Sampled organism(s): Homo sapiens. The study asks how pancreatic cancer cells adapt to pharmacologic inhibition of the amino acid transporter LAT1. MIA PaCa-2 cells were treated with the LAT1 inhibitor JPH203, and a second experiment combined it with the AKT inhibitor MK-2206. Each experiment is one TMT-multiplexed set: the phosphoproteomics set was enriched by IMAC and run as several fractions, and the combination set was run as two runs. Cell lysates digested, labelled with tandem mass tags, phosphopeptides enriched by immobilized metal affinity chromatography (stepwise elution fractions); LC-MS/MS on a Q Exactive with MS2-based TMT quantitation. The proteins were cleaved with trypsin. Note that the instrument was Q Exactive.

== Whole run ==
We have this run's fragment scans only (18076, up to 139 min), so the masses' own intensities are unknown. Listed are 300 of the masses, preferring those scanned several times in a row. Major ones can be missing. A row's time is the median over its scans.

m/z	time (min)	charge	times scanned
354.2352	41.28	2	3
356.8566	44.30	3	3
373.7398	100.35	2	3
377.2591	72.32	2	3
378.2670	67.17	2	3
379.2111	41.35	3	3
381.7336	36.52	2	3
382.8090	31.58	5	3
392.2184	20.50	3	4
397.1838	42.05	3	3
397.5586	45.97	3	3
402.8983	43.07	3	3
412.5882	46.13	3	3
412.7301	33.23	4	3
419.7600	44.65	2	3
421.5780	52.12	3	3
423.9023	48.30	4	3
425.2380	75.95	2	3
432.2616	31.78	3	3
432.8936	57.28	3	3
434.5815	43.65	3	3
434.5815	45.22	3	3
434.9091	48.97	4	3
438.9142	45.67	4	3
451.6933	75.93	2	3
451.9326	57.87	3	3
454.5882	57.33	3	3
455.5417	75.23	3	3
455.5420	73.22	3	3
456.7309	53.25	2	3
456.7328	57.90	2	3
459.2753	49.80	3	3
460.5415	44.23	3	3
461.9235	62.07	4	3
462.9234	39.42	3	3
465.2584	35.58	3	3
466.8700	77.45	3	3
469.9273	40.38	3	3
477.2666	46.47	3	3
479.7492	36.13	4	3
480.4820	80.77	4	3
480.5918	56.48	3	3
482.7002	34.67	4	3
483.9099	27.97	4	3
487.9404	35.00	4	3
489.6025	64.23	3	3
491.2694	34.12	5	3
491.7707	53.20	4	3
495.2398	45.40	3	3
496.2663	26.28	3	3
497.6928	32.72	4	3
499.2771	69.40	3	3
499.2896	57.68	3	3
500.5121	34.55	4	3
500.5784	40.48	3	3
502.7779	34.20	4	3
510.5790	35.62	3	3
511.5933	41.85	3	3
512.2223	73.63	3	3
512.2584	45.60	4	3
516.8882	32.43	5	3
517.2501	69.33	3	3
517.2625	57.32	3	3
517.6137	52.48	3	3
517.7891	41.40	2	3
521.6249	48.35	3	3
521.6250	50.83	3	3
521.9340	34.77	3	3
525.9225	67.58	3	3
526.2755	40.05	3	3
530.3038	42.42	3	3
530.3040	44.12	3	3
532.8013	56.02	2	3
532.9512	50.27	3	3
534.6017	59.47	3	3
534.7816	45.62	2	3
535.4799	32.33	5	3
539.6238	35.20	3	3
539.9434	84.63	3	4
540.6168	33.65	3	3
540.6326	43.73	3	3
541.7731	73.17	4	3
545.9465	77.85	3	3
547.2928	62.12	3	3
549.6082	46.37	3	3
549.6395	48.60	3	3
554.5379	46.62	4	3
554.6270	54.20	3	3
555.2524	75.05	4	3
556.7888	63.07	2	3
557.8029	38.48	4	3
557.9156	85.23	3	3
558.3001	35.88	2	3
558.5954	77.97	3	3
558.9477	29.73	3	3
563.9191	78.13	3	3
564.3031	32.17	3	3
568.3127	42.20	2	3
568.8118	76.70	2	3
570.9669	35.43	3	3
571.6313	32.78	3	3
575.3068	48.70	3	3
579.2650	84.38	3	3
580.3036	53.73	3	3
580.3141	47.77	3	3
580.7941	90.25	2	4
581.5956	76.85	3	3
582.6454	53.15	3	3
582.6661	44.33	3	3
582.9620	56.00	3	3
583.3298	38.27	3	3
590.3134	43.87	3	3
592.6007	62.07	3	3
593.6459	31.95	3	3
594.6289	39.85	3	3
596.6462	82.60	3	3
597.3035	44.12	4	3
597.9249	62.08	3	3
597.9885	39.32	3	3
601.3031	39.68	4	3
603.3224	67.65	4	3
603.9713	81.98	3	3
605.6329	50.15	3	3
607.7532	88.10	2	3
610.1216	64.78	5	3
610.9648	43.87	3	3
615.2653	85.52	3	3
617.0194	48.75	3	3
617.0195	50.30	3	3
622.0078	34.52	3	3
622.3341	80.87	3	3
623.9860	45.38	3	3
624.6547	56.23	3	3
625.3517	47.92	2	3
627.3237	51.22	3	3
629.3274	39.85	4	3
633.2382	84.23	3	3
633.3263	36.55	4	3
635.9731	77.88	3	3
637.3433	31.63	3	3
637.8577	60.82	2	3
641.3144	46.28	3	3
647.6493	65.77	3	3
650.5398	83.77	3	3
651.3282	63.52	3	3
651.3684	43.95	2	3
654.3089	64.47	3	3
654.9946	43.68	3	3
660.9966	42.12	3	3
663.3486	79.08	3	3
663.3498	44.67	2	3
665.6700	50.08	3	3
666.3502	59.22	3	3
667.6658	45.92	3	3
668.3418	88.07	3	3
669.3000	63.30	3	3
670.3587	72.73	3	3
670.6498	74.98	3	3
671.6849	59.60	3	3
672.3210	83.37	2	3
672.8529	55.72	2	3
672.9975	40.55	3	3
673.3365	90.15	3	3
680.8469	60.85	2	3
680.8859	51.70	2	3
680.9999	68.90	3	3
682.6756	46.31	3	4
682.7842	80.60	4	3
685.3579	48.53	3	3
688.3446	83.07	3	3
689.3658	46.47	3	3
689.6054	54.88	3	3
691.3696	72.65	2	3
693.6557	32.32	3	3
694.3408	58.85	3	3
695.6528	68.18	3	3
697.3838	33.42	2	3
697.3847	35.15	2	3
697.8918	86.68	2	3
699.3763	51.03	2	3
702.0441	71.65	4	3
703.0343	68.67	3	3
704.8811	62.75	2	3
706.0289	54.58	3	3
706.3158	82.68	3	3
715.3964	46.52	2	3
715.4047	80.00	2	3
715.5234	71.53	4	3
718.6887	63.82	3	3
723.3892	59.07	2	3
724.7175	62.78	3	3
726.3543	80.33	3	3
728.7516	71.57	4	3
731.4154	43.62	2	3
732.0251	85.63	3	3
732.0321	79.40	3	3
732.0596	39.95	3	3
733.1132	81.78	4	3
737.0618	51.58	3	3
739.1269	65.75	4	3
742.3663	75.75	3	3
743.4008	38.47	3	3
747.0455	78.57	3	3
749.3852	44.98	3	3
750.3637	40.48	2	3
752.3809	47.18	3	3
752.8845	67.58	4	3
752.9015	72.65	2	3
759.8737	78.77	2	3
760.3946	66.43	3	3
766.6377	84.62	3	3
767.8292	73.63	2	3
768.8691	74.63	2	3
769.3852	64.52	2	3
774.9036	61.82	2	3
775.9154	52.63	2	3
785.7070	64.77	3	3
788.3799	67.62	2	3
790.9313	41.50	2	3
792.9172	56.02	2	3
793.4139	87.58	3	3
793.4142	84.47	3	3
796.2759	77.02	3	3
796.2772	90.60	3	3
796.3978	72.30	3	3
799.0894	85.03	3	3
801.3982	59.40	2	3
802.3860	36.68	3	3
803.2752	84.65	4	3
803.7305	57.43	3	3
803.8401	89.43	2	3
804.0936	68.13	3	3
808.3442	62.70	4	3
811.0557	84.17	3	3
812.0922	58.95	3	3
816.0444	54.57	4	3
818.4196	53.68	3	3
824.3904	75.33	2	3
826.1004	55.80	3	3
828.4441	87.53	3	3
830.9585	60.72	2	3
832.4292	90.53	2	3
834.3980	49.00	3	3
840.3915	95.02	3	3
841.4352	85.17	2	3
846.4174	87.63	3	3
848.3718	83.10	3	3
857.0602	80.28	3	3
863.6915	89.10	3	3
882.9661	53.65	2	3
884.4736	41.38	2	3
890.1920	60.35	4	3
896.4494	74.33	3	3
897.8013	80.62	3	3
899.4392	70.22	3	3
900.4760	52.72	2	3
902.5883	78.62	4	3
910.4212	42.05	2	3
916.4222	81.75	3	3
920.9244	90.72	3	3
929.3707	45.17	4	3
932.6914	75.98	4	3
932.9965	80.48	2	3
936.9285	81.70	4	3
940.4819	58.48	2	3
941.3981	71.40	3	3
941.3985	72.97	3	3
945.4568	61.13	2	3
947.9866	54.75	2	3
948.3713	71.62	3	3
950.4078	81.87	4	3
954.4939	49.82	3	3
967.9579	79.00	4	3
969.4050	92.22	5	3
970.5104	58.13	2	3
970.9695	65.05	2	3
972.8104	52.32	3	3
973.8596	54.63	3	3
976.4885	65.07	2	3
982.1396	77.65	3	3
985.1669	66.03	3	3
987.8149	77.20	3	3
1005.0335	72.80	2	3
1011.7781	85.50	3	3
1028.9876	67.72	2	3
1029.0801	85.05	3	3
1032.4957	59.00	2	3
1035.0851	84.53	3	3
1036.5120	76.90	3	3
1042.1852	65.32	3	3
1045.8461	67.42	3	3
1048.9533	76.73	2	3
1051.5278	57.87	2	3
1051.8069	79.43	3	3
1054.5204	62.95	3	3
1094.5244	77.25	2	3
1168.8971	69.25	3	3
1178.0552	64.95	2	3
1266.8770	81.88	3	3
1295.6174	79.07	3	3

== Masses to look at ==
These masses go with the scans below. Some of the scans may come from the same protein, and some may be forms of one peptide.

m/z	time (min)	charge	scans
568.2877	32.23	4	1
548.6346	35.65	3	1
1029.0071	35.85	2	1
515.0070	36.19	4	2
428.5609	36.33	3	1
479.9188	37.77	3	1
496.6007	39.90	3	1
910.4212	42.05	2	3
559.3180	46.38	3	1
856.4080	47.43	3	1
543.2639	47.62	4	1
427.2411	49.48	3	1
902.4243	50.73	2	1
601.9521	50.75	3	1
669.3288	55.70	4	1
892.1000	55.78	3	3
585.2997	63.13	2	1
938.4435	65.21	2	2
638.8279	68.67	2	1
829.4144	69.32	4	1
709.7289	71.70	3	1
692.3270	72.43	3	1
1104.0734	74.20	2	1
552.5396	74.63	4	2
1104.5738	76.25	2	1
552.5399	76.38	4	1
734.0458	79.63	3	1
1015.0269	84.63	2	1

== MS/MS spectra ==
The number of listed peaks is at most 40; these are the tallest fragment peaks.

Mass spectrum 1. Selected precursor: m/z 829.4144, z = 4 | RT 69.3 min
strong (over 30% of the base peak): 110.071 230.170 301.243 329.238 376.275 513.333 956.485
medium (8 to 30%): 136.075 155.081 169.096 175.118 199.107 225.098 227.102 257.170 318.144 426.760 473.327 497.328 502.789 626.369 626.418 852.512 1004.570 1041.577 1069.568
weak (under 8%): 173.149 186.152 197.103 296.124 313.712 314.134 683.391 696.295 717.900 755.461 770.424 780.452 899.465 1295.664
Interpreted peaks: 110.071: Imm-H, 136.075: Imm-Y, 155.081: int. PG, 169.096: int. PA, 197.103: int. SH-CO, 199.107: int. TP, 225.098: int. SH, 227.102: int. PE, 230.170: cleaved tag, 257.170: y(2)++, 296.124: int. PES-H2O, 301.243: a(1)+, 313.712: y(3)++, 314.134: int. PES, 318.144: int. PGY, 329.238: b(1)+, 376.275: y(1)+, 426.760: y(5)++, 497.328: b(3)+, 513.333: y(2)+, 626.369: b(4)+, 626.418: y(3)+, 683.391: b(5)+, 755.461: y(4)+, 770.424: b(6)+, 852.512: y(5)+, 899.465: b(7)+, 956.485: b(8)+, 1041.577: a(9)+, 1069.568: b(9)+, 1295.664: b(11)+
Suggested sequence: [TMT6plex]-VPAEGSEGLPESHSGTPGYLTS[Phospho]PELHK[TMT6plex]
How sure: 35%
Lower-ranked matches: [TMT6plex]-VPAEGSEGLPESHSGT[Phospho]PGYLTSPELHK[TMT6plex] (confidence 20%); [TMT6plex]-VPAEGSEGLPESHS[Phospho]GTPGYLTSPELHK[TMT6plex] (confidence 10%); [TMT6plex]-VPAEGSEGLPESHSGTPGY[Phospho]LTSPELHK[TMT6plex] (confidence 10%)
The doubt is over which residue is modified.
Source protein: Ectopic P granules protein 5 homolog (EPG5, Q9HCE0), if the peptide is right

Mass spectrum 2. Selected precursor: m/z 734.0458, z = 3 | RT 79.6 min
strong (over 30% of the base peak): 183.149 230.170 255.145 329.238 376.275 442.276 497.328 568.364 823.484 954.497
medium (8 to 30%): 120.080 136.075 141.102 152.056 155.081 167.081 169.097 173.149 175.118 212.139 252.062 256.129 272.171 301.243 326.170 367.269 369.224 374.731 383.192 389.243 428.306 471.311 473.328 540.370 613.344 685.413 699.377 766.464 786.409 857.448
Interpreted peaks: 141.102: int. AP-CO, 155.081: int. GP, 169.097: int. AP, 175.118: y(1)+, 230.170: cleaved tag, 255.145: y(2)-NH3+, 256.129: int. PTG, 272.171: y(2)+, 301.243: a(1)+, 326.170: int. PLD, 329.238: b(1)+, 383.192: int. GPLD, 428.306: b(2)+, 442.276: y(4)+, 497.328: b(3)-H3PO4+, 568.364: b(4)-H3PO4+, 699.377: y(7)+, 766.464: b(6)-H3PO4+, 786.409: y(8)+, 823.484: b(7)-H3PO4+, 857.448: y(9)+, 954.497: y(10)+
Suggested sequence: [TMT6plex]-VVS[Phospho]APTGPLDPASAADGLPR
How sure: 98%
Lower-ranked matches: none
Source protein: Semaphorin-6B (SEMA6B, Q9H3T3)

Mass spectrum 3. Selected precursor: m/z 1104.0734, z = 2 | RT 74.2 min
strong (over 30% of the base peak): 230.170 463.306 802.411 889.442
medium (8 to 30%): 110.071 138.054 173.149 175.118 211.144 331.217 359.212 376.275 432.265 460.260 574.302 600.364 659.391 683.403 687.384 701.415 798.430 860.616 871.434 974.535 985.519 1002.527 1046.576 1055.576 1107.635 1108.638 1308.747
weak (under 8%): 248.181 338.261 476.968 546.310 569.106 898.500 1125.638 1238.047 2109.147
Interpreted peaks: 110.071: Imm-H, 211.144: int. LP, 230.170: cleaved tag, 331.217: a(1)+, 359.212: b(1)+, 376.275: y(1)+, 432.265: a(2)+, 460.260: b(2)+, 463.306: y(2)+, 546.310: a(3)+, 574.302: b(3)+, 600.364: y(3)+, 659.391: a(4)+, 683.403: y(4)-H3PO4+, 687.384: b(4)+, 798.430: y(5)-H3PO4+, 802.411: b(5)+, 871.434: b(6)-H2O+, 889.442: b(6)+, 974.535: a(7)+, 1002.527: b(7)+, 1107.635: y(8)-H3PO4+, 1108.638: y(8)-H3PO4+ 13C
Suggested sequence: [TMT6plex]-ETNLDSLPLVDT[Phospho]HSK[TMT6plex]
How sure: 99%
Lower-ranked matches: none
Source protein: Vimentin (VIM, P08670)

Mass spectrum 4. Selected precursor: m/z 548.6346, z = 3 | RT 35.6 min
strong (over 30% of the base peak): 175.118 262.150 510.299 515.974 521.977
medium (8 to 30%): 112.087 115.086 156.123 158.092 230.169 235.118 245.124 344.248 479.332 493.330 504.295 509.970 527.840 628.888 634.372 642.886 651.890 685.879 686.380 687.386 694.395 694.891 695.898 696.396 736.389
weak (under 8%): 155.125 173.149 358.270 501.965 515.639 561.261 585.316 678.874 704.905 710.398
Interpreted peaks: 112.087: Imm-R-NH3, 158.092: y(1)-NH3+, 175.118: y(1)+, 230.169: cleaved tag, 245.124: y(2)-NH3+, 262.150: y(2)+, 358.270: a(1)+, 493.330: b(4)++, 515.974: precursor-H3PO4+++, 527.840: b(5)-H3PO4++, 561.261: y(5)-H3PO4+, 642.886: b(7)-H3PO4++
Suggested sequence: [TMT6plex]-RK[TMT6plex]LES[Phospho]TESR
How sure: 90%
Lower-ranked matches: [TMT6plex]-RK[TMT6plex]LEST[Phospho]ESR (confidence 10%)
The doubt is over which residue is modified.
Source protein: Prelamin-A/C (LMNA, P02545)

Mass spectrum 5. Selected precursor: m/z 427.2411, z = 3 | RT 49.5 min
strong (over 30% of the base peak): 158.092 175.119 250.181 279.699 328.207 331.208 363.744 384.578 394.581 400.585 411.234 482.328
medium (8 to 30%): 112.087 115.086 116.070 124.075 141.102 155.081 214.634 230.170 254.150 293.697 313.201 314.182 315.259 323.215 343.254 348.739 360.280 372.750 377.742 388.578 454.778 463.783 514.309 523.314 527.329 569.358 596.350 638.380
Interpreted peaks: 112.087: Imm-R-NH3, 155.081: int. PG, 158.092: y(1)-NH3+, 175.119: y(1)+, 214.634: y(4)++, 230.170: cleaved tag, 250.181: b(2)++, 254.150: int. VPG, 293.697: b(3)++, 314.182: y(3)-NH3+, 315.259: a(1)+, 328.207: b(4)-H3PO4++, 331.208: y(3)+, 343.254: b(1)+, 377.742: b(5)-H3PO4++, 394.581: precursor-H3PO4+++, 411.234: y(4)-NH3+, 454.778: b(7)-H3PO4++, 482.328: b(2)-NH3+, 527.329: y(5)+, 569.358: b(3)-NH3+, 596.350: y(6)-H3PO4+
Suggested sequence: [TMT6plex]-LRSS[Phospho]VPGVR
How sure: 95%
Lower-ranked matches: none
Source protein: Vimentin (VIM, P08670)

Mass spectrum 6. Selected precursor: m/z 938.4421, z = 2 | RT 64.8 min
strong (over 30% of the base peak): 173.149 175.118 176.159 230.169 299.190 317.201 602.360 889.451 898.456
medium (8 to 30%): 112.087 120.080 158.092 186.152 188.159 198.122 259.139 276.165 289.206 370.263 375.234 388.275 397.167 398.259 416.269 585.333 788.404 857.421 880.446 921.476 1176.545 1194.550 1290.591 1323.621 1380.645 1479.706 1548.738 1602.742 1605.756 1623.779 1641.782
Interpreted peaks: 112.087: Imm-R-NH3, 120.080: Imm-F, 158.092: y(1)-NH3+, 175.118: y(1)+, 230.169: cleaved tag, 259.139: y(2)-NH3+, 276.165: y(2)+, 375.234: y(3)+, 397.167: b(1)+, 398.259: b(2)-H3PO4+, 585.333: y(5)-NH3+, 602.360: y(5)+, 857.421: b(9)-H3PO4+, 889.451: precursor-H3PO4++, 921.476: y(8)+, 1176.545: b(12)-H3PO4+, 1290.591: b(13)-H3PO4+, 1323.621: y(14)+, 1380.645: y(15)+, 1479.706: y(16)+
Suggested sequence: [TMT6plex]-S[Phospho]VGGSGGGSFGDNLVTR
How sure: 99%
Lower-ranked matches: none
Source protein: Prelamin-A/C (LMNA, P02545)

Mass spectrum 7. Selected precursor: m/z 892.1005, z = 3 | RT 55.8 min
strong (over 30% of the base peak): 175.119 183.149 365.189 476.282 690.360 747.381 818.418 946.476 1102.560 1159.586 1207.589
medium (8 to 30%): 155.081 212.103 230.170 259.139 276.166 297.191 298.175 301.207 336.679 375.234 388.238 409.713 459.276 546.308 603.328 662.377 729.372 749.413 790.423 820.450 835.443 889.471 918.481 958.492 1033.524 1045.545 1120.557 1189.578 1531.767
Interpreted peaks: 155.081: int. GP, 175.119: y(1)+, 212.103: int. GGP, 230.170: cleaved tag, 259.139: y(2)-NH3+, 276.166: y(2)+, 298.175: int. PIS, 301.207: b(1)+, 375.234: y(3)+, 388.238: b(2)+, 459.276: b(3)+, 476.282: y(4)+, 546.308: b(4)+, 603.328: b(5)+, 662.377: y(6)+, 690.360: b(6)+, 729.372: b(7)-H2O+, 747.381: b(7)+, 749.413: y(7)+, 790.423: a(8)+, 818.418: b(8)+, 820.450: y(8)+, 889.471: y(9)-H3PO4+, 918.481: a(9)+, 946.476: b(9)+, 1033.524: y(11)-H3PO4+, 1045.545: b(10)+, 1102.560: b(11)+, 1120.557: y(12)-H3PO4+, 1159.586: b(12)+, 1207.589: y(13)-H3PO4+, 1531.767: y(17)-H3PO4+
Suggested sequence: [TMT6plex]-ASASGSGAQVGGPISSGSS[Phospho]ASSVTVTR
How sure: 90%
Lower-ranked matches: [TMT6plex]-ASASGSGAQVGGPISSGS[Phospho]SASSVTVTR (confidence 10%)
The doubt is over which residue is modified.
Source protein: Prelamin-A/C (LMNA, P02545)

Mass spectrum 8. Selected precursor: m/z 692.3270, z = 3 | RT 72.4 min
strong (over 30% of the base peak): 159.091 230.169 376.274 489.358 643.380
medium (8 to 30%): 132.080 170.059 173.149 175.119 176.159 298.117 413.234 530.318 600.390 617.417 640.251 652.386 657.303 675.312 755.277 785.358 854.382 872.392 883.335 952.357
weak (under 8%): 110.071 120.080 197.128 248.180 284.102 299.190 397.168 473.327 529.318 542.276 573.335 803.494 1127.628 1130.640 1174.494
Interpreted peaks: 159.091: Imm-W, 230.169: cleaved tag, 376.274: y(1)+, 397.168: b(1)+, 413.234: b(2)-H3PO4+, 489.358: y(2)+, 542.276: b(3)-H3PO4+, 600.390: y(3)-NH3+, 617.417: y(3)+, 640.251: b(3)+, 657.303: b(4)-H3PO4+, 755.277: b(4)+, 785.358: b(5)-H3PO4+, 803.494: y(4)+, 872.392: b(6)-H3PO4+, 883.335: b(5)+, 952.357: b(6)-H2O+, 1174.494: b(9)-H3PO4+
Suggested sequence: [TMT6plex]-S[Phospho]NEDQSMGNWQIK[TMT6plex]
How sure: 99%
Lower-ranked matches: none
Source protein: Prelamin-A/C (LMNA, P02545)

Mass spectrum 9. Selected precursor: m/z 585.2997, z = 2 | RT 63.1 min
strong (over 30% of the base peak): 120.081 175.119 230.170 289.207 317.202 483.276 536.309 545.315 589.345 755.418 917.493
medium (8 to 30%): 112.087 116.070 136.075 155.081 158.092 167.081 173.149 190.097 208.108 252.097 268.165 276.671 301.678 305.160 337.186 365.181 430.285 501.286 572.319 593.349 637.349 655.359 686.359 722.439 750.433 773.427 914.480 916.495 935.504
Interpreted peaks: 112.087: Imm-R-NH3, 120.081: Imm-F, 155.081: int. PG, 158.092: y(1)-NH3+, 175.119: y(1)+, 230.170: cleaved tag, 268.165: int. PGL, 289.207: a(1)+, 305.160: y(2)-NH3+, 317.202: b(1)+, 483.276: b(3)-H3PO4+, 536.309: precursor-H3PO4++, 572.319: y(5)-NH3+, 589.345: y(5)+, 637.349: b(5)-H3PO4+, 750.433: b(6)-H3PO4+, 755.418: y(7)-H3PO4+
Suggested sequence: [TMT6plex]-SPS[Phospho]PGLFR
How sure: 98%
Lower-ranked matches: none
Source protein: Claspin (CLSPN, Q9HAW4)

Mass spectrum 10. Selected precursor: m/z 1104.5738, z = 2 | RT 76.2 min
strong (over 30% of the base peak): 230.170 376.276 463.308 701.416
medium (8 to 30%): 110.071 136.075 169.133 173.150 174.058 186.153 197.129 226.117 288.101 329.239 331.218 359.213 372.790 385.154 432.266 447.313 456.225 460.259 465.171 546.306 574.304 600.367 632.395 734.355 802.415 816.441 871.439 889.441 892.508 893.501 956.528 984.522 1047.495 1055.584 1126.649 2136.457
Interpreted peaks: 110.071: Imm-H, 230.170: cleaved tag, 331.218: a(1)+, 359.213: b(1)+, 376.276: y(1)+, 432.266: a(2)+, 460.259: b(2)+, 463.308: y(2)+, 546.306: a(3)+, 574.304: b(3)+, 600.367: y(3)+, 701.416: y(4)+, 802.415: b(5)+, 816.441: y(5)+, 871.439: b(6)-H3PO4+, 984.522: b(7)-H3PO4+
Suggested sequence: [TMT6plex]-ETNLDS[Phospho]LPLVDTHSK[TMT6plex] with an M+1 precursor
How sure: 99%
Lower-ranked matches: none
Source protein: Vimentin (VIM, P08670)

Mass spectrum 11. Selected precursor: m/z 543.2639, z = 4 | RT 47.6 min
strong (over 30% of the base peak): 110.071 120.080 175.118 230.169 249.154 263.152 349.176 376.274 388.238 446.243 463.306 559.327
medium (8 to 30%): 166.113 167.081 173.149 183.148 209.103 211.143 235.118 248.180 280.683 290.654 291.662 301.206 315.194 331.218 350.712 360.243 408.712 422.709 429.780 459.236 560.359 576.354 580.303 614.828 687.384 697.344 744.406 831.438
Interpreted peaks: 110.071: Imm-H, 120.080: Imm-F, 166.113: y(2)++, 175.118: y(1)+, 183.148: int. PL-CO, 209.103: int. HA, 211.143: int. PL, 230.169: cleaved tag, 235.118: int. PH, 263.152: b(3)++, 291.662: b(4)++, 301.206: b(1)+, 331.218: y(2)+, 349.176: b(5)++, 360.243: a(2)+, 388.238: b(2)+, 422.709: b(6)++, 446.243: y(3)+, 459.236: y(8)-H3PO4++, 614.828: y(11)-H3PO4++, 697.344: b(5)+
Suggested sequence: [TMT6plex]-ASHGDFPLTPHAS[Phospho]PDRR
How sure: 70%
Lower-ranked matches: [TMT6plex]-ASHGDFPLT[Phospho]PHASPDRR (confidence 30%)
The doubt is over which residue is modified.
Source protein: Semaphorin-6B (SEMA6B, Q9H3T3)

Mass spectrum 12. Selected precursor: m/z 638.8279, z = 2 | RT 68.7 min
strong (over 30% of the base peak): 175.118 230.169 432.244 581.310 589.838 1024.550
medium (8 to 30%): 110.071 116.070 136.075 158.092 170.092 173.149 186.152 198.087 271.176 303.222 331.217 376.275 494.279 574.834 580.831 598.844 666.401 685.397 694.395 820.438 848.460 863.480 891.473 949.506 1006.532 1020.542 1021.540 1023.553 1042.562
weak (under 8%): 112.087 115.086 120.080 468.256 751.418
Interpreted peaks: 112.087: Imm-R-NH3, 136.075: Imm-Y, 158.092: y(1)-NH3+, 175.118: y(1)+, 230.169: cleaved tag, 271.176: y(2)-NH3+, 303.222: a(1)+, 331.217: b(1)+, 494.279: b(2)+, 581.310: b(3)+, 589.838: precursor-H3PO4++, 666.401: a(4)+, 685.397: y(7)-H3PO4+, 694.395: b(4)+, 751.418: b(5)+, 820.438: b(6)-H3PO4+, 848.460: y(8)-H3PO4+, 891.473: b(7)-H3PO4+
Suggested sequence: [TMT6plex]-TYSLGS[Phospho]ALR
How sure: 99%
Lower-ranked matches: none
Source protein: Vimentin (VIM, P08670)

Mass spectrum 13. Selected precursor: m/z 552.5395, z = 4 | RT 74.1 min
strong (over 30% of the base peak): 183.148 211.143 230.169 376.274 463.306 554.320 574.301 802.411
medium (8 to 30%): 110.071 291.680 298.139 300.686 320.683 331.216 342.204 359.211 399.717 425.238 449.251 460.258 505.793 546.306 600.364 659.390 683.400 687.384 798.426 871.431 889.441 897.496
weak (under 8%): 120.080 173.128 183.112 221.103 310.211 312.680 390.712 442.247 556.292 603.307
Same neutral mass as scan 3, at another charge and at about the same time. Shared peaks include scan 3's b(2)+, b(3)+, b(4)+, b(5)+, b(6)+, y(1)+, y(2)+ and y(3)+.
Interpreted peaks: 110.071: Imm-H, 183.148: int. LP-CO, 211.143: int. LP, 230.169: cleaved tag, 291.680: y(3)-H2O++, 300.686: y(3)++, 310.211: int. PLV, 331.216: a(1)+, 342.204: y(4)-H3PO4++, 359.211: b(1)+, 376.274: y(1)+, 399.717: y(5)-H3PO4++, 425.238: int. PLVD, 442.247: b(2)-H2O+, 449.251: y(6)-H3PO4++, 460.258: b(2)+, 463.306: y(2)+, 505.793: y(7)-H3PO4++, 546.306: a(3)+, 554.320: y(8)-H3PO4++, 556.292: b(3)-H2O+, 574.301: b(3)+, 600.364: y(3)+, 603.307: y(8)++, 659.390: a(4)+, 683.400: y(4)-H3PO4+, 687.384: b(4)+, 798.426: y(5)-H3PO4+, 802.411: b(5)+, 871.431: b(6)-H2O+, 889.441: b(6)+, 897.496: y(6)-H3PO4+
Suggested sequence: [TMT6plex]-ETNLDSLPLVDT[Phospho]HSK[TMT6plex]
How sure: 99%
Lower-ranked matches: none
Source protein: Vimentin (VIM, P08670)

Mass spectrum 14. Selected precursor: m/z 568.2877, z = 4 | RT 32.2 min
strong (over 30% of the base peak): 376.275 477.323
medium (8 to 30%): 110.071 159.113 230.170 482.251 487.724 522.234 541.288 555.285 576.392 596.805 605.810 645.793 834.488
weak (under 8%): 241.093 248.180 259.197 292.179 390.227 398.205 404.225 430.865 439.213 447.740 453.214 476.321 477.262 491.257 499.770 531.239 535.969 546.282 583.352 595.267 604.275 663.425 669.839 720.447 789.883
Interpreted peaks: 110.071: Imm-H, 230.170: cleaved tag, 259.197: a(1)+, 292.179: b(4)-H3PO4++, 376.275: y(1)+, 404.225: b(6)-H3PO4++, 447.740: b(7)-H3PO4++, 453.214: b(6)++, 477.323: y(2)+, 487.724: b(7)-H2O++, 491.257: b(8)-H3PO4++, 531.239: b(8)-H2O++, 555.285: b(9)-H3PO4++, 576.392: y(3)+, 583.352: b(4)-H3PO4+, 595.267: b(9)-H2O++, 604.275: b(9)++, 605.810: b(10)-H3PO4++, 645.793: b(10)-H2O++, 663.425: y(4)+, 669.839: b(11)-H3PO4++, 720.447: y(5)+, 834.488: y(7)+
Suggested sequence: [TMT6plex]-GRAS[Phospho]SHSSQTQGGGSVTK[TMT6plex]
How sure: 90%
Lower-ranked matches: [TMT6plex]-GRASS[Phospho]HSSQTQGGGSVTK[TMT6plex] (confidence 5%)
The doubt is over which residue is modified.
Source protein: Prelamin-A/C (LMNA, P02545)

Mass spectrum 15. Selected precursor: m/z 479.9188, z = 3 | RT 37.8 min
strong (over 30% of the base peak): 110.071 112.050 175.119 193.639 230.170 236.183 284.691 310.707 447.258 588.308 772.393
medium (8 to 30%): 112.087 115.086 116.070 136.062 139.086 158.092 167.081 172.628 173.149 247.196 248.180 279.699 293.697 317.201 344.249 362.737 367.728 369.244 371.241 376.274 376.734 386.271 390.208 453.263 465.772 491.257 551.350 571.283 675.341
Interpreted peaks: 112.087: Imm-R-NH3, 158.092: y(1)-NH3+, 175.119: y(1)+, 193.639: b(1)++, 230.170: cleaved tag, 284.691: b(3)-H3PO4++, 376.734: b(5)-H3PO4++, 386.271: b(1)+, 390.208: y(3)+, 447.258: precursor-H3PO4+++, 491.257: y(4)+, 571.283: y(5)-NH3+, 588.308: y(5)+, 675.341: y(6)+, 772.393: y(7)+
Suggested sequence: [TMT6plex]-RLS[Phospho]PSPTSQR
How sure: 99%
Lower-ranked matches: none
Source protein: Prelamin-A/C (LMNA, P02545)

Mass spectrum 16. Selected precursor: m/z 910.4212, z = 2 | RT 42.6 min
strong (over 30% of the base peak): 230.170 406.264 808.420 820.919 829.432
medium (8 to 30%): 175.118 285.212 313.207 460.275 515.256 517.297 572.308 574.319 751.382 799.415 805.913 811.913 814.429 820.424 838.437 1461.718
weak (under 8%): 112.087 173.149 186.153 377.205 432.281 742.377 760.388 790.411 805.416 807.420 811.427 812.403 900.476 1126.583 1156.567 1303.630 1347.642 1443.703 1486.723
Interpreted peaks: 112.087: Imm-R-NH3, 175.118: y(1)+, 230.170: cleaved tag, 377.205: b(1)+, 460.275: b(2)-CH4SO+, 515.256: y(5)-H3PO4+, 517.297: b(3)-CH4SO+, 574.319: b(4)-CH4SO+, 829.432: y(8)-H3PO4+, 900.476: b(8)-CH4SO+
Suggested sequence: [TMT6plex]-M[Oxidation]FGGPGTASRPSS[Phospho]SR
How sure: 30%
Lower-ranked matches: [TMT6plex]-M[Oxidation]FGGPGTASRPSSS[Phospho]R (confidence 25%); [TMT6plex]-M[Oxidation]FGGPGTASRPS[Phospho]SSR (confidence 25%); [TMT6plex]-M[Oxidation]FGGPGTAS[Phospho]RPSSSR (confidence 5%)
The doubt is over which residue is modified.
Source protein: Vimentin (VIM, P08670)

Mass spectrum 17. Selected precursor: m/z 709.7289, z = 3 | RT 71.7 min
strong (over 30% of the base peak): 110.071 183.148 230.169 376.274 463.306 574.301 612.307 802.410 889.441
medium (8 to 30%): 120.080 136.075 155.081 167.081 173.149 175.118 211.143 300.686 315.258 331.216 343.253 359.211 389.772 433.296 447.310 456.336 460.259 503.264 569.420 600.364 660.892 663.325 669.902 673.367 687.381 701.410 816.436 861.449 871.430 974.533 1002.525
Relative to scan 13, this peptide measures about 79.96 Da lighter. Shared peaks include that scan's b(3)+, b(4)+, b(5)+, b(6)+, y(1)+, y(2)+, y(3)+ and y(3)++.
Interpreted peaks: 110.071: Imm-H, 183.148: int. LP-CO, 211.143: int. LP, 230.169: cleaved tag, 300.686: y(3)++, 331.216: a(1)+, 359.211: b(1)+, 376.274: y(1)+, 460.259: b(2)+, 463.306: y(2)+, 574.301: b(3)+, 600.364: y(3)+, 687.381: b(4)+, 701.410: y(4)+, 802.410: b(5)+, 816.436: y(5)+, 861.449: a(6)+, 871.430: b(6)-H2O+, 889.441: b(6)+, 974.533: a(7)+, 1002.525: b(7)+
Suggested sequence: [TMT6plex]-ETNLDSLPLVDTHSK[TMT6plex]
How sure: 99%
Lower-ranked matches: none
Source protein: Vimentin (VIM, P08670)

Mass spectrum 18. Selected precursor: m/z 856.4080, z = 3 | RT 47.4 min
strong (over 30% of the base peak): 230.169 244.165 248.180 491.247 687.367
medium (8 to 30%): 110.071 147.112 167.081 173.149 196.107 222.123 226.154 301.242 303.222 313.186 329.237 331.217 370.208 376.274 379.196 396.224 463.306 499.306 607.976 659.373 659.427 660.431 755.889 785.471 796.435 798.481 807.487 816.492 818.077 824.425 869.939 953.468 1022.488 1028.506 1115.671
Interpreted peaks: 110.071: Imm-H, 230.169: cleaved tag, 303.222: a(1)+, 331.217: b(1)+, 376.274: y(1)+, 491.247: b(2)+, 659.373: a(4)+, 687.367: b(4)+, 796.435: a(5)+, 824.425: b(5)+, 953.468: b(6)+, 1022.488: b(7)-H3PO4+
Suggested sequence: [TMT6plex]-TC[Carbamidomethyl]PVHES[Phospho]PSGIDTSETSPK[TMT6plex]
How sure: 45%
Lower-ranked matches: [TMT6plex]-TC[Carbamidomethyl]PVHESPSGIDTSETS[Phospho]PK[TMT6plex] (confidence 20%); [TMT6plex]-TC[Carbamidomethyl]PVHESPSGIDTSET[Phospho]SPK[TMT6plex] (confidence 5%); [TMT6plex]-TC[Carbamidomethyl]PVHESPSGIDTS[Phospho]ETSPK[TMT6plex] (confidence 5%)
The doubt is over which residue is modified.
Source protein: GON-4-like protein (GON4L, Q3T8J9), if the peptide is right

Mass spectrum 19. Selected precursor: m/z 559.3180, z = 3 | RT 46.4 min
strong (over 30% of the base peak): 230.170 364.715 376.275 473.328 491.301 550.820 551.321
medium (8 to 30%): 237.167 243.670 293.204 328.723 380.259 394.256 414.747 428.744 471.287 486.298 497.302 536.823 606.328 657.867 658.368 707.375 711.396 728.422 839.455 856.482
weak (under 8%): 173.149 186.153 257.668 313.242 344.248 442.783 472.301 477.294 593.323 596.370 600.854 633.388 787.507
Interpreted peaks: 230.170: cleaved tag, 257.668: b(2)++, 364.715: b(4)++, 376.275: y(1)+, 428.744: b(5)++, 491.301: y(2)+, 497.302: b(2)-NH3+, 593.323: b(8)++, 596.370: b(3)-NH3+, 606.328: y(3)+, 707.375: y(4)+, 711.396: b(4)-NH3+, 728.422: b(4)+, 839.455: b(5)-NH3+, 856.482: b(5)+
Suggested sequence: [TMT6plex]-RQVDQLTN[Deamidated]DK[TMT6plex]
How sure: 99%
Lower-ranked matches: none
Source protein: Vimentin (VIM, P08670)

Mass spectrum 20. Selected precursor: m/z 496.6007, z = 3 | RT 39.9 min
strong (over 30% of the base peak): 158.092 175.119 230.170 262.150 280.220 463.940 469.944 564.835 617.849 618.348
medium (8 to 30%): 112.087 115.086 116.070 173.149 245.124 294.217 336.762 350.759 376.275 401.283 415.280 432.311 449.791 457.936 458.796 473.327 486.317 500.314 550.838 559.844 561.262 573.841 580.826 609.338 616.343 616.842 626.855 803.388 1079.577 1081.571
Compared with scan 4, this peptide measures about 156.10 Da lighter. The peaks in common include scan 4's y(1)+ and y(2)+. Shifted by that mass, divided by the ion's charge: scan 4's b(4)++ to 415.280 (b(3)++ here).
Interpreted peaks: 112.087: Imm-R-NH3, 158.092: y(1)-NH3+, 175.119: y(1)+, 230.170: cleaved tag, 245.124: y(2)-NH3+, 262.150: y(2)+, 294.217: b(1)++, 350.759: b(2)++, 415.280: b(3)++, 449.791: b(4)-H2O++, 458.796: b(4)++, 463.940: precursor-H3PO4+++, 500.314: b(5)-H3PO4++, 561.262: y(5)-H3PO4+, 564.835: b(6)-H3PO4++, 803.388: y(7)-H3PO4+
Suggested sequence: [TMT6plex]-K[TMT6plex]LEST[Phospho]ESR
How sure: 65%
Lower-ranked matches: [TMT6plex]-K[TMT6plex]LES[Phospho]TESR (confidence 35%)
The doubt is over which residue is modified.
Source protein: Prelamin-A/C (LMNA, P02545)

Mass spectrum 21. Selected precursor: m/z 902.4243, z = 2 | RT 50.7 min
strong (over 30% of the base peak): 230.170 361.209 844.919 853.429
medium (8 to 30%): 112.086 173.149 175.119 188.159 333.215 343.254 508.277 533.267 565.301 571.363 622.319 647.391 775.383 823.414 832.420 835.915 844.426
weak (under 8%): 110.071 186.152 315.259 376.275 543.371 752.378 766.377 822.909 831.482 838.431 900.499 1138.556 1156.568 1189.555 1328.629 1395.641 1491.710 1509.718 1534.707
Interpreted peaks: 112.086: Imm-R-NH3, 175.119: y(1)+, 230.170: cleaved tag, 333.215: a(1)+, 361.209: b(1)+, 508.277: b(2)+, 533.267: y(5)+, 565.301: b(3)+, 622.319: b(4)+, 766.377: b(14)-H3PO4++, 853.429: precursor-H3PO4++
Suggested sequence: [TMT6plex]-MFGGPGTAS[Phospho]RPSSSR
How sure: 50%
Lower-ranked matches: [TMT6plex]-MFGGPGT[Phospho]ASRPSSSR (confidence 35%)
The doubt is over which residue is modified.
Source protein: Vimentin (VIM, P08670)

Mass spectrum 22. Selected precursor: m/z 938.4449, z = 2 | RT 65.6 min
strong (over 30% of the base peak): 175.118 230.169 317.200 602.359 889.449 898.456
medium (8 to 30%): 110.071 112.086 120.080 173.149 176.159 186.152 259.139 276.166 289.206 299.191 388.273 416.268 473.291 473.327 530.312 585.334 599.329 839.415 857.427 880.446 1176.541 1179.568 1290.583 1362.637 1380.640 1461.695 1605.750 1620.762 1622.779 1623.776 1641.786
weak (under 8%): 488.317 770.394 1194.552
Same precursor as scan 6. A modification may sit on another residue here, which would move the fragments between the two sites. Recurring here: that scan's y(1)+, y(2)+ and y(5)+.
Interpreted peaks: 112.086: Imm-R-NH3, 120.080: Imm-F, 175.118: y(1)+, 230.169: cleaved tag, 259.139: y(2)-NH3+, 276.166: y(2)+, 289.206: a(1)+, 317.200: b(1)+, 388.273: a(2)+, 416.268: b(2)+, 473.291: b(3)+, 488.317: y(4)+, 530.312: b(4)+, 585.334: y(5)-NH3+, 599.329: b(5)-H3PO4+, 602.359: y(5)+, 770.394: b(8)-H3PO4+, 857.427: b(9)-H3PO4+, 889.449: precursor-H3PO4++, 1176.541: b(12)-H3PO4+, 1179.568: y(12)+, 1290.583: b(13)-H3PO4+, 1362.637: y(15)-H3PO4+, 1461.695: y(16)-H3PO4+
Suggested sequence: [TMT6plex]-SVGGS[Phospho]GGGSFGDNLVTR
How sure: 99%
Lower-ranked matches: none
Source protein: Prelamin-A/C (LMNA, P02545)

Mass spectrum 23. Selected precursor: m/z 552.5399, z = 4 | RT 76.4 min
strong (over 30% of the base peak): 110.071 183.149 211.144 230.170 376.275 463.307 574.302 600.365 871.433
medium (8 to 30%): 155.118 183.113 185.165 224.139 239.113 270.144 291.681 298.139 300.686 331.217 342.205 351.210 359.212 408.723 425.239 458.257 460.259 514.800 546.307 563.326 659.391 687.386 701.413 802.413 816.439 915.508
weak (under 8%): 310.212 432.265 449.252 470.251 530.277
The same precursor as scan 13, but 2 min later. A modification may sit on another residue here, which would move the fragments between the two sites. Shared peaks include that scan's b(2)+, b(3)+, b(4)+, b(5)+, y(1)+, y(2)+, y(3)+ and y(3)++.
Interpreted peaks: 110.071: Imm-H, 183.149: int. LP-CO, 211.144: int. LP, 230.170: cleaved tag, 239.113: int. TH, 291.681: y(3)-H2O++, 300.686: y(3)++, 310.212: int. PLV, 331.217: a(1)+, 342.205: y(4)-H2O++, 351.210: y(4)++, 359.212: b(1)+, 376.275: y(1)+, 408.723: y(5)++, 425.239: int. PLVD, 432.265: a(2)+, 449.252: y(6)-H2O++, 458.257: y(6)++, 460.259: b(2)+, 463.307: y(2)+, 514.800: y(7)++, 546.307: a(3)+, 563.326: y(8)++, 574.302: b(3)+, 600.365: y(3)+, 659.391: a(4)+, 687.386: b(4)+, 701.413: y(4)+, 802.413: b(5)+, 816.439: y(5)+, 871.433: b(6)-H3PO4+, 915.508: y(6)+
Suggested sequence: [TMT6plex]-ETNLDS[Phospho]LPLVDTHSK[TMT6plex]
How sure: 99%
Lower-ranked matches: none
Source protein: Vimentin (VIM, P08670)

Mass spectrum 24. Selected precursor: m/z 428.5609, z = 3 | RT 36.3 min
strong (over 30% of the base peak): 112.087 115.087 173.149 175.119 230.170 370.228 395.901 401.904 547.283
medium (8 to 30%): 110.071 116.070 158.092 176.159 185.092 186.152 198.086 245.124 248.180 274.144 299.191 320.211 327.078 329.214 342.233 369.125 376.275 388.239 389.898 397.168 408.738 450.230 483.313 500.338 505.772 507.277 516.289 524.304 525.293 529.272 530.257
Interpreted peaks: 112.087: Imm-R-NH3, 158.092: y(1)-NH3+, 175.119: y(1)+, 185.092: int. PS, 230.170: cleaved tag, 245.124: y(2)-NH3+, 274.144: y(5)++, 320.211: b(4)-H3PO4++, 370.228: b(2)-H3PO4+, 395.901: precursor-H3PO4+++, 397.168: b(1)+, 408.738: y(7)++, 450.230: y(4)+, 483.313: b(3)-H3PO4+, 529.272: y(5)-H2O+, 530.257: y(5)-NH3+, 547.283: y(5)+
Suggested sequence: [TMT6plex]-S[Phospho]ALRPSTSR
How sure: 99%
Lower-ranked matches: none
Source protein: Vimentin (VIM, P08670)

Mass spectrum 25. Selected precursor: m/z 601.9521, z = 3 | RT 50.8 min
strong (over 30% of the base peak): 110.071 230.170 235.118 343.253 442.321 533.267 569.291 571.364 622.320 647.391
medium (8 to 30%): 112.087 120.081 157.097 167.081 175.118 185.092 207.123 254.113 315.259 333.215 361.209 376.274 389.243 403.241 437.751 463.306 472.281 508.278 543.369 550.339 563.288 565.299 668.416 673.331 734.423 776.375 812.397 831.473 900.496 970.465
Interpreted peaks: 112.087: Imm-R-NH3, 120.081: Imm-F, 175.118: y(1)+, 230.170: cleaved tag, 333.215: a(1)+, 361.209: b(1)+, 508.278: b(2)+, 533.267: y(5)+, 565.299: b(3)+, 569.291: precursor-H3PO4+++, 622.320: b(4)+, 673.331: y(14)-H3PO4++
Suggested sequence: [TMT6plex]-MFGGPGTAS[Phospho]RPSSSR
How sure: 50%
Lower-ranked matches: [TMT6plex]-MFGGPGT[Phospho]ASRPSSSR (confidence 40%)
The doubt is over which residue is modified.
Source protein: Vimentin (VIM, P08670)

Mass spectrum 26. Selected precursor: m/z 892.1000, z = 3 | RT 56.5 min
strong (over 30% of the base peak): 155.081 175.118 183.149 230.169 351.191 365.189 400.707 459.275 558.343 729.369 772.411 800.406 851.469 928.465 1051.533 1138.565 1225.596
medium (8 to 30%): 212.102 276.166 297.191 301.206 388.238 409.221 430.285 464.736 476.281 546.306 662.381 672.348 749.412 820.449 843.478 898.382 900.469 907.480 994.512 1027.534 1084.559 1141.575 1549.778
Same precursor as scan 7. A modification may sit on another residue here, which would move the fragments between the two sites. Recurring here: that scan's b(3)+, b(4)+, y(1)+, y(2)+, y(4)+, y(6)+, y(7)+ and y(8)+.
Interpreted peaks: 155.081: int. GP, 175.118: y(1)+, 212.102: int. GGP, 230.169: cleaved tag, 276.166: y(2)+, 301.206: b(1)+, 388.238: b(2)+, 459.275: b(3)+, 476.281: y(4)+, 546.306: b(4)+, 662.381: y(6)+, 672.348: b(6)-H3PO4+, 729.369: b(7)-H3PO4+, 749.412: y(7)+, 800.406: b(8)-H3PO4+, 820.449: y(8)+, 898.382: b(8)+, 907.480: y(9)+, 928.465: b(9)-H3PO4+, 994.512: y(10)+, 1027.534: b(10)-H3PO4+, 1051.533: y(11)+, 1084.559: b(11)-H3PO4+, 1138.565: y(12)+, 1141.575: b(12)-H3PO4+, 1225.596: y(13)+, 1549.778: y(17)+
Suggested sequence: [TMT6plex]-ASASGS[Phospho]GAQVGGPISSGSSASSVTVTR
How sure: 95%
Lower-ranked matches: [TMT6plex]-ASAS[Phospho]GSGAQVGGPISSGSSASSVTVTR (confidence 5%)
The doubt is over which residue is modified.
Source protein: Prelamin-A/C (LMNA, P02545)

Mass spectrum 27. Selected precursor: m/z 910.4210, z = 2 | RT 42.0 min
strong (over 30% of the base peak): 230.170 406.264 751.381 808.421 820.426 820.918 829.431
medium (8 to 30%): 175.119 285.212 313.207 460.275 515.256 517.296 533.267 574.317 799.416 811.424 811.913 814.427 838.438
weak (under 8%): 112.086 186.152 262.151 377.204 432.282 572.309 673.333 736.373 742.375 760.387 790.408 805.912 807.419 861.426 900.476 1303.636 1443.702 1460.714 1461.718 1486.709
Interpreted peaks: 112.086: Imm-R-NH3, 175.119: y(1)+, 230.170: cleaved tag, 262.151: y(2)+, 377.204: b(1)+, 460.275: b(2)-CH4SO+, 515.256: y(5)-H2O+, 517.296: b(3)-CH4SO+, 533.267: y(5)+, 574.317: b(4)-CH4SO+, 673.333: y(14)-H3PO4++, 829.431: y(8)-H3PO4+, 861.426: precursor-H3PO4++, 900.476: b(8)-CH4SO+, 1460.714: b(13)-H3PO4+, 1461.718: b(13)-H3PO4+ 13C
Suggested sequence: [TMT6plex]-M[Oxidation]FGGPGTAS[Phospho]RPSSSR
How sure: 55%
Lower-ranked matches: [TMT6plex]-M[Oxidation]FGGPGT[Phospho]ASRPSSSR (confidence 25%); [TMT6plex]-M[Oxidation]FGGPGTASRPSS[Phospho]SR (confidence 5%)
The doubt is over which residue is modified.
Source protein: Vimentin (VIM, P08670)

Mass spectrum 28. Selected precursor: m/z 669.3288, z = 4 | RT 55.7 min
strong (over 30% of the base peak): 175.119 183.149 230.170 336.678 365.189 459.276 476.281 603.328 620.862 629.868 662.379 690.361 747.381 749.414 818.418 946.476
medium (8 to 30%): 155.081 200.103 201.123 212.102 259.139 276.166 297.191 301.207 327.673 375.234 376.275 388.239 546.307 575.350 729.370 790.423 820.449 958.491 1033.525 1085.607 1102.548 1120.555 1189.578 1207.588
The same neutral mass as scan 7, in a different charge state and at about the same time. Shared peaks include scan 7's b(9)+, y(1)+, y(2)+, y(3)+, y(4)+, y(6)+, y(7)+ and y(8)+.
Interpreted peaks: 155.081: int. GP, 175.119: y(1)+, 200.103: int. AQ, 201.123: int. IS, 212.102: int. GGP, 230.170: cleaved tag, 259.139: y(2)-NH3+, 276.166: y(2)+, 301.207: b(1)+, 375.234: y(3)+, 388.239: b(2)+, 459.276: b(3)+, 476.281: y(4)+, 546.307: b(4)+, 575.350: y(5)+, 603.328: b(5)+, 662.379: y(6)+, 690.361: b(6)+, 729.370: b(7)-H2O+, 747.381: b(7)+, 749.414: y(7)+, 790.423: a(8)+, 818.418: b(8)+, 820.449: y(8)+, 946.476: b(9)+, 1033.525: y(11)-H3PO4+, 1120.555: y(12)-H3PO4+, 1207.588: y(13)-H3PO4+
Suggested sequence: [TMT6plex]-ASASGSGAQVGGPISSGSS[Phospho]ASSVTVTR
How sure: 50%
Lower-ranked matches: [TMT6plex]-ASASGSGAQVGGPISSGS[Phospho]SASSVTVTR (confidence 40%)
The doubt is over which residue is modified.
Source protein: Prelamin-A/C (LMNA, P02545)

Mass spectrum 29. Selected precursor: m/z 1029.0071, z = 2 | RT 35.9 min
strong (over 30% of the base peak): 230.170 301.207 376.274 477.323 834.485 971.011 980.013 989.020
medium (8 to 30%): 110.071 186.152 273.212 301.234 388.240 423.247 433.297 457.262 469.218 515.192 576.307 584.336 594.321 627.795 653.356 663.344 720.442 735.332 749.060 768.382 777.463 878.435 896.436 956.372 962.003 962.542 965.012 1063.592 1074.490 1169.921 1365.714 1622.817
Relative to scan 14, the neutral mass is about 213.12 Da lighter. The peaks in common include scan 14's y(1)+, y(2)+, y(5)+ and y(7)+.
Interpreted peaks: 110.071: Imm-H, 230.170: cleaved tag, 273.212: a(1)+, 301.207: b(1)+, 376.274: y(1)+, 388.240: b(2)+, 457.262: b(3)-H3PO4+, 477.323: y(2)+, 594.321: b(4)-H3PO4+, 720.442: y(5)+, 768.382: b(6)-H3PO4+, 777.463: y(6)+, 834.485: y(7)+, 896.436: b(7)-H3PO4+, 962.542: y(8)+, 980.013: precursor-H3PO4++, 1063.592: y(9)+, 1365.714: y(12)+
Suggested sequence: [TMT6plex]-ASS[Phospho]HSSQTQGGGSVTK[TMT6plex]
How sure: 95%
Lower-ranked matches: none
Source protein: Prelamin-A/C (LMNA, P02545)

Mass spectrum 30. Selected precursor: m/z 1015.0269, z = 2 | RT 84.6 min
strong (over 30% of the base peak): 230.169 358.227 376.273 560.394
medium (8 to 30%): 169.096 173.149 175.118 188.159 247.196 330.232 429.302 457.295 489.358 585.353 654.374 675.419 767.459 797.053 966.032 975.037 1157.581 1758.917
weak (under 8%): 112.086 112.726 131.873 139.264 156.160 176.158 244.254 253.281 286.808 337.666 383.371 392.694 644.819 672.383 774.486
Interpreted peaks: 230.169: cleaved tag, 330.232: a(1)+, 358.227: b(1)+, 376.273: y(1)+, 429.302: a(2)+, 457.295: b(2)+, 489.358: y(2)+, 560.394: y(3)+, 585.353: b(3)+, 654.374: b(4)-H2O+, 672.383: b(4)+, 675.419: y(4)+, 767.459: b(5)-H2O+, 774.486: y(5)+, 966.032: precursor-H3PO4++, 1157.581: b(8)-H3PO4+
Suggested sequence: [TMT6plex]-QVQSLT[Phospho]C[Carbamidomethyl]EVDALK[TMT6plex]
How sure: 80%
Lower-ranked matches: [TMT6plex]-QVQS[Phospho]LTC[Carbamidomethyl]EVDALK[TMT6plex] (confidence 15%)
The doubt is over which residue is modified.
Source protein: Vimentin (VIM, P08670)

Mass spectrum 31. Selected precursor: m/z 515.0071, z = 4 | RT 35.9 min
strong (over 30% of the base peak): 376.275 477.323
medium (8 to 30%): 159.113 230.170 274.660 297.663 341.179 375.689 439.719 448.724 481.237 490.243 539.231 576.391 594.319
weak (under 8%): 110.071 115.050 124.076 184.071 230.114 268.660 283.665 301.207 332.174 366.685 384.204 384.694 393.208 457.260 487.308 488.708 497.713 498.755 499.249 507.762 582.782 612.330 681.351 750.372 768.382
Interpreted peaks: 110.071: Imm-H, 115.050: int. GG, 230.114: int. QT, 230.170: cleaved tag, 297.663: b(4)-H3PO4++, 301.207: b(1)+, 341.179: b(5)-H3PO4++, 376.275: y(1)+, 384.694: b(6)-H3PO4++, 448.724: b(7)-H3PO4++, 457.260: b(3)-H3PO4+, 477.323: y(2)+, 488.708: b(7)-H2O++, 497.713: b(7)++, 499.249: b(8)-H3PO4++, 539.231: b(8)-H2O++, 576.391: y(3)+, 594.319: b(4)-H3PO4+, 681.351: b(5)-H3PO4+, 768.382: b(6)-H3PO4+
Suggested sequence: [TMT6plex]-AS[Phospho]SHSSQTQGGGSVTK[TMT6plex]
How sure: 45%
Lower-ranked matches: [TMT6plex]-ASS[Phospho]HSSQTQGGGSVTK[TMT6plex] (confidence 35%); [TMT6plex]-ASSHS[Phospho]SQTQGGGSVTK[TMT6plex] (confidence 15%)
The doubt is over which residue is modified.
Source protein: Prelamin-A/C (LMNA, P02545)

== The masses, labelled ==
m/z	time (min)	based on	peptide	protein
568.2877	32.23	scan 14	[TMT6plex]-GRAS[Phospho]SHSSQTQGGGSVTK[TMT6plex] (site uncertain)	LMNA
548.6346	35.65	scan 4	[TMT6plex]-RK[TMT6plex]LES[Phospho]TESR (site uncertain)	LMNA
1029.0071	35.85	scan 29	[TMT6plex]-ASS[Phospho]HSSQTQGGGSVTK[TMT6plex]	LMNA
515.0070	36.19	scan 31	[TMT6plex]-AS[Phospho]SHSSQTQGGGSVTK[TMT6plex] (site uncertain)	LMNA
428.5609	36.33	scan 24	[TMT6plex]-S[Phospho]ALRPSTSR	VIM
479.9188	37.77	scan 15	[TMT6plex]-RLS[Phospho]PSPTSQR	LMNA
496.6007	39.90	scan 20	[TMT6plex]-K[TMT6plex]LEST[Phospho]ESR (site uncertain)	LMNA
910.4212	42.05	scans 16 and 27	[TMT6plex]-M[Oxidation]FGGPGTAS[Phospho]RPSSSR (site uncertain)	VIM
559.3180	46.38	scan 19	[TMT6plex]-RQVDQLTN[Deamidated]DK[TMT6plex]	VIM
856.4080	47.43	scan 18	[TMT6plex]-TC[Carbamidomethyl]PVHES[Phospho]PSGIDTSETSPK[TMT6plex] (only a guess)	GON4L, if the peptide is right
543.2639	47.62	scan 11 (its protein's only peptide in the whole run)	[TMT6plex]-ASHGDFPLTPHAS[Phospho]PDRR (site uncertain)	SEMA6B (rests on one peptide)
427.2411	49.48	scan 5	[TMT6plex]-LRSS[Phospho]VPGVR	VIM
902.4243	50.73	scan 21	[TMT6plex]-MFGGPGTAS[Phospho]RPSSSR (site uncertain)	VIM
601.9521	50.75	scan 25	[TMT6plex]-MFGGPGTAS[Phospho]RPSSSR (site uncertain)	VIM
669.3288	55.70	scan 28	[TMT6plex]-ASASGSGAQVGGPISSGSS[Phospho]ASSVTVTR (site uncertain)	LMNA
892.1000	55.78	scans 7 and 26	[TMT6plex]-ASASGS[Phospho]GAQVGGPISSGSSASSVTVTR (site uncertain)	LMNA
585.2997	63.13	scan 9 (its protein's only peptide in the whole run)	[TMT6plex]-SPS[Phospho]PGLFR	CLSPN (rests on one peptide)
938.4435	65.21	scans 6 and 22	[TMT6plex]-SVGGS[Phospho]GGGSFGDNLVTR	LMNA
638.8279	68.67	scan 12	[TMT6plex]-TYSLGS[Phospho]ALR	VIM
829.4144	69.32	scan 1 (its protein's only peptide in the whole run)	[TMT6plex]-VPAEGSEGLPESHSGTPGYLTS[Phospho]PELHK[TMT6plex] (only a guess)	EPG5, if the peptide is right (rests on one peptide)
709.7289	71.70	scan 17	[TMT6plex]-ETNLDSLPLVDTHSK[TMT6plex]	VIM
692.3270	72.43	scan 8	[TMT6plex]-S[Phospho]NEDQSMGNWQIK[TMT6plex]	LMNA
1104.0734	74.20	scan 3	[TMT6plex]-ETNLDSLPLVDT[Phospho]HSK[TMT6plex]	VIM
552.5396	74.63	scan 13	[TMT6plex]-ETNLDSLPLVDT[Phospho]HSK[TMT6plex]	VIM
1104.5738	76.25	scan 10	[TMT6plex]-ETNLDS[Phospho]LPLVDTHSK[TMT6plex] with an M+1 precursor	VIM
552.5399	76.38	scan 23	[TMT6plex]-ETNLDS[Phospho]LPLVDTHSK[TMT6plex]	VIM
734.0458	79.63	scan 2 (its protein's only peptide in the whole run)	[TMT6plex]-VVS[Phospho]APTGPLDPASAADGLPR	SEMA6B (rests on one peptide)
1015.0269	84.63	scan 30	[TMT6plex]-QVQSLT[Phospho]C[Carbamidomethyl]EVDALK[TMT6plex] (site uncertain)	VIM

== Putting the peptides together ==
- Scans 2 and 11: 2 peptides of Semaphorin-6B (SEMA6B, Q9H3T3). These scans cover residues 782-798 and 800-819 of its 888 residues.
- Scans 3, 5, 10, 12, 13, 16, 17, 19, 21, 23, 24, 25, 27 and 30: 7 peptides of Vimentin (VIM, P08670). These scans cover residues 14-28, 37-50, 70-78, 159-168, 322-334 and 425-439 of its 466 residues.
- Scans 4, 6, 7, 8, 14, 15, 20, 22, 26, 28, 29 and 31: 8 peptides of Prelamin-A/C (LMNA, P02545). These scans cover residues 388-397, 400-417, 419-427, 458-470, 598-624 and 628-644 of its 664 residues.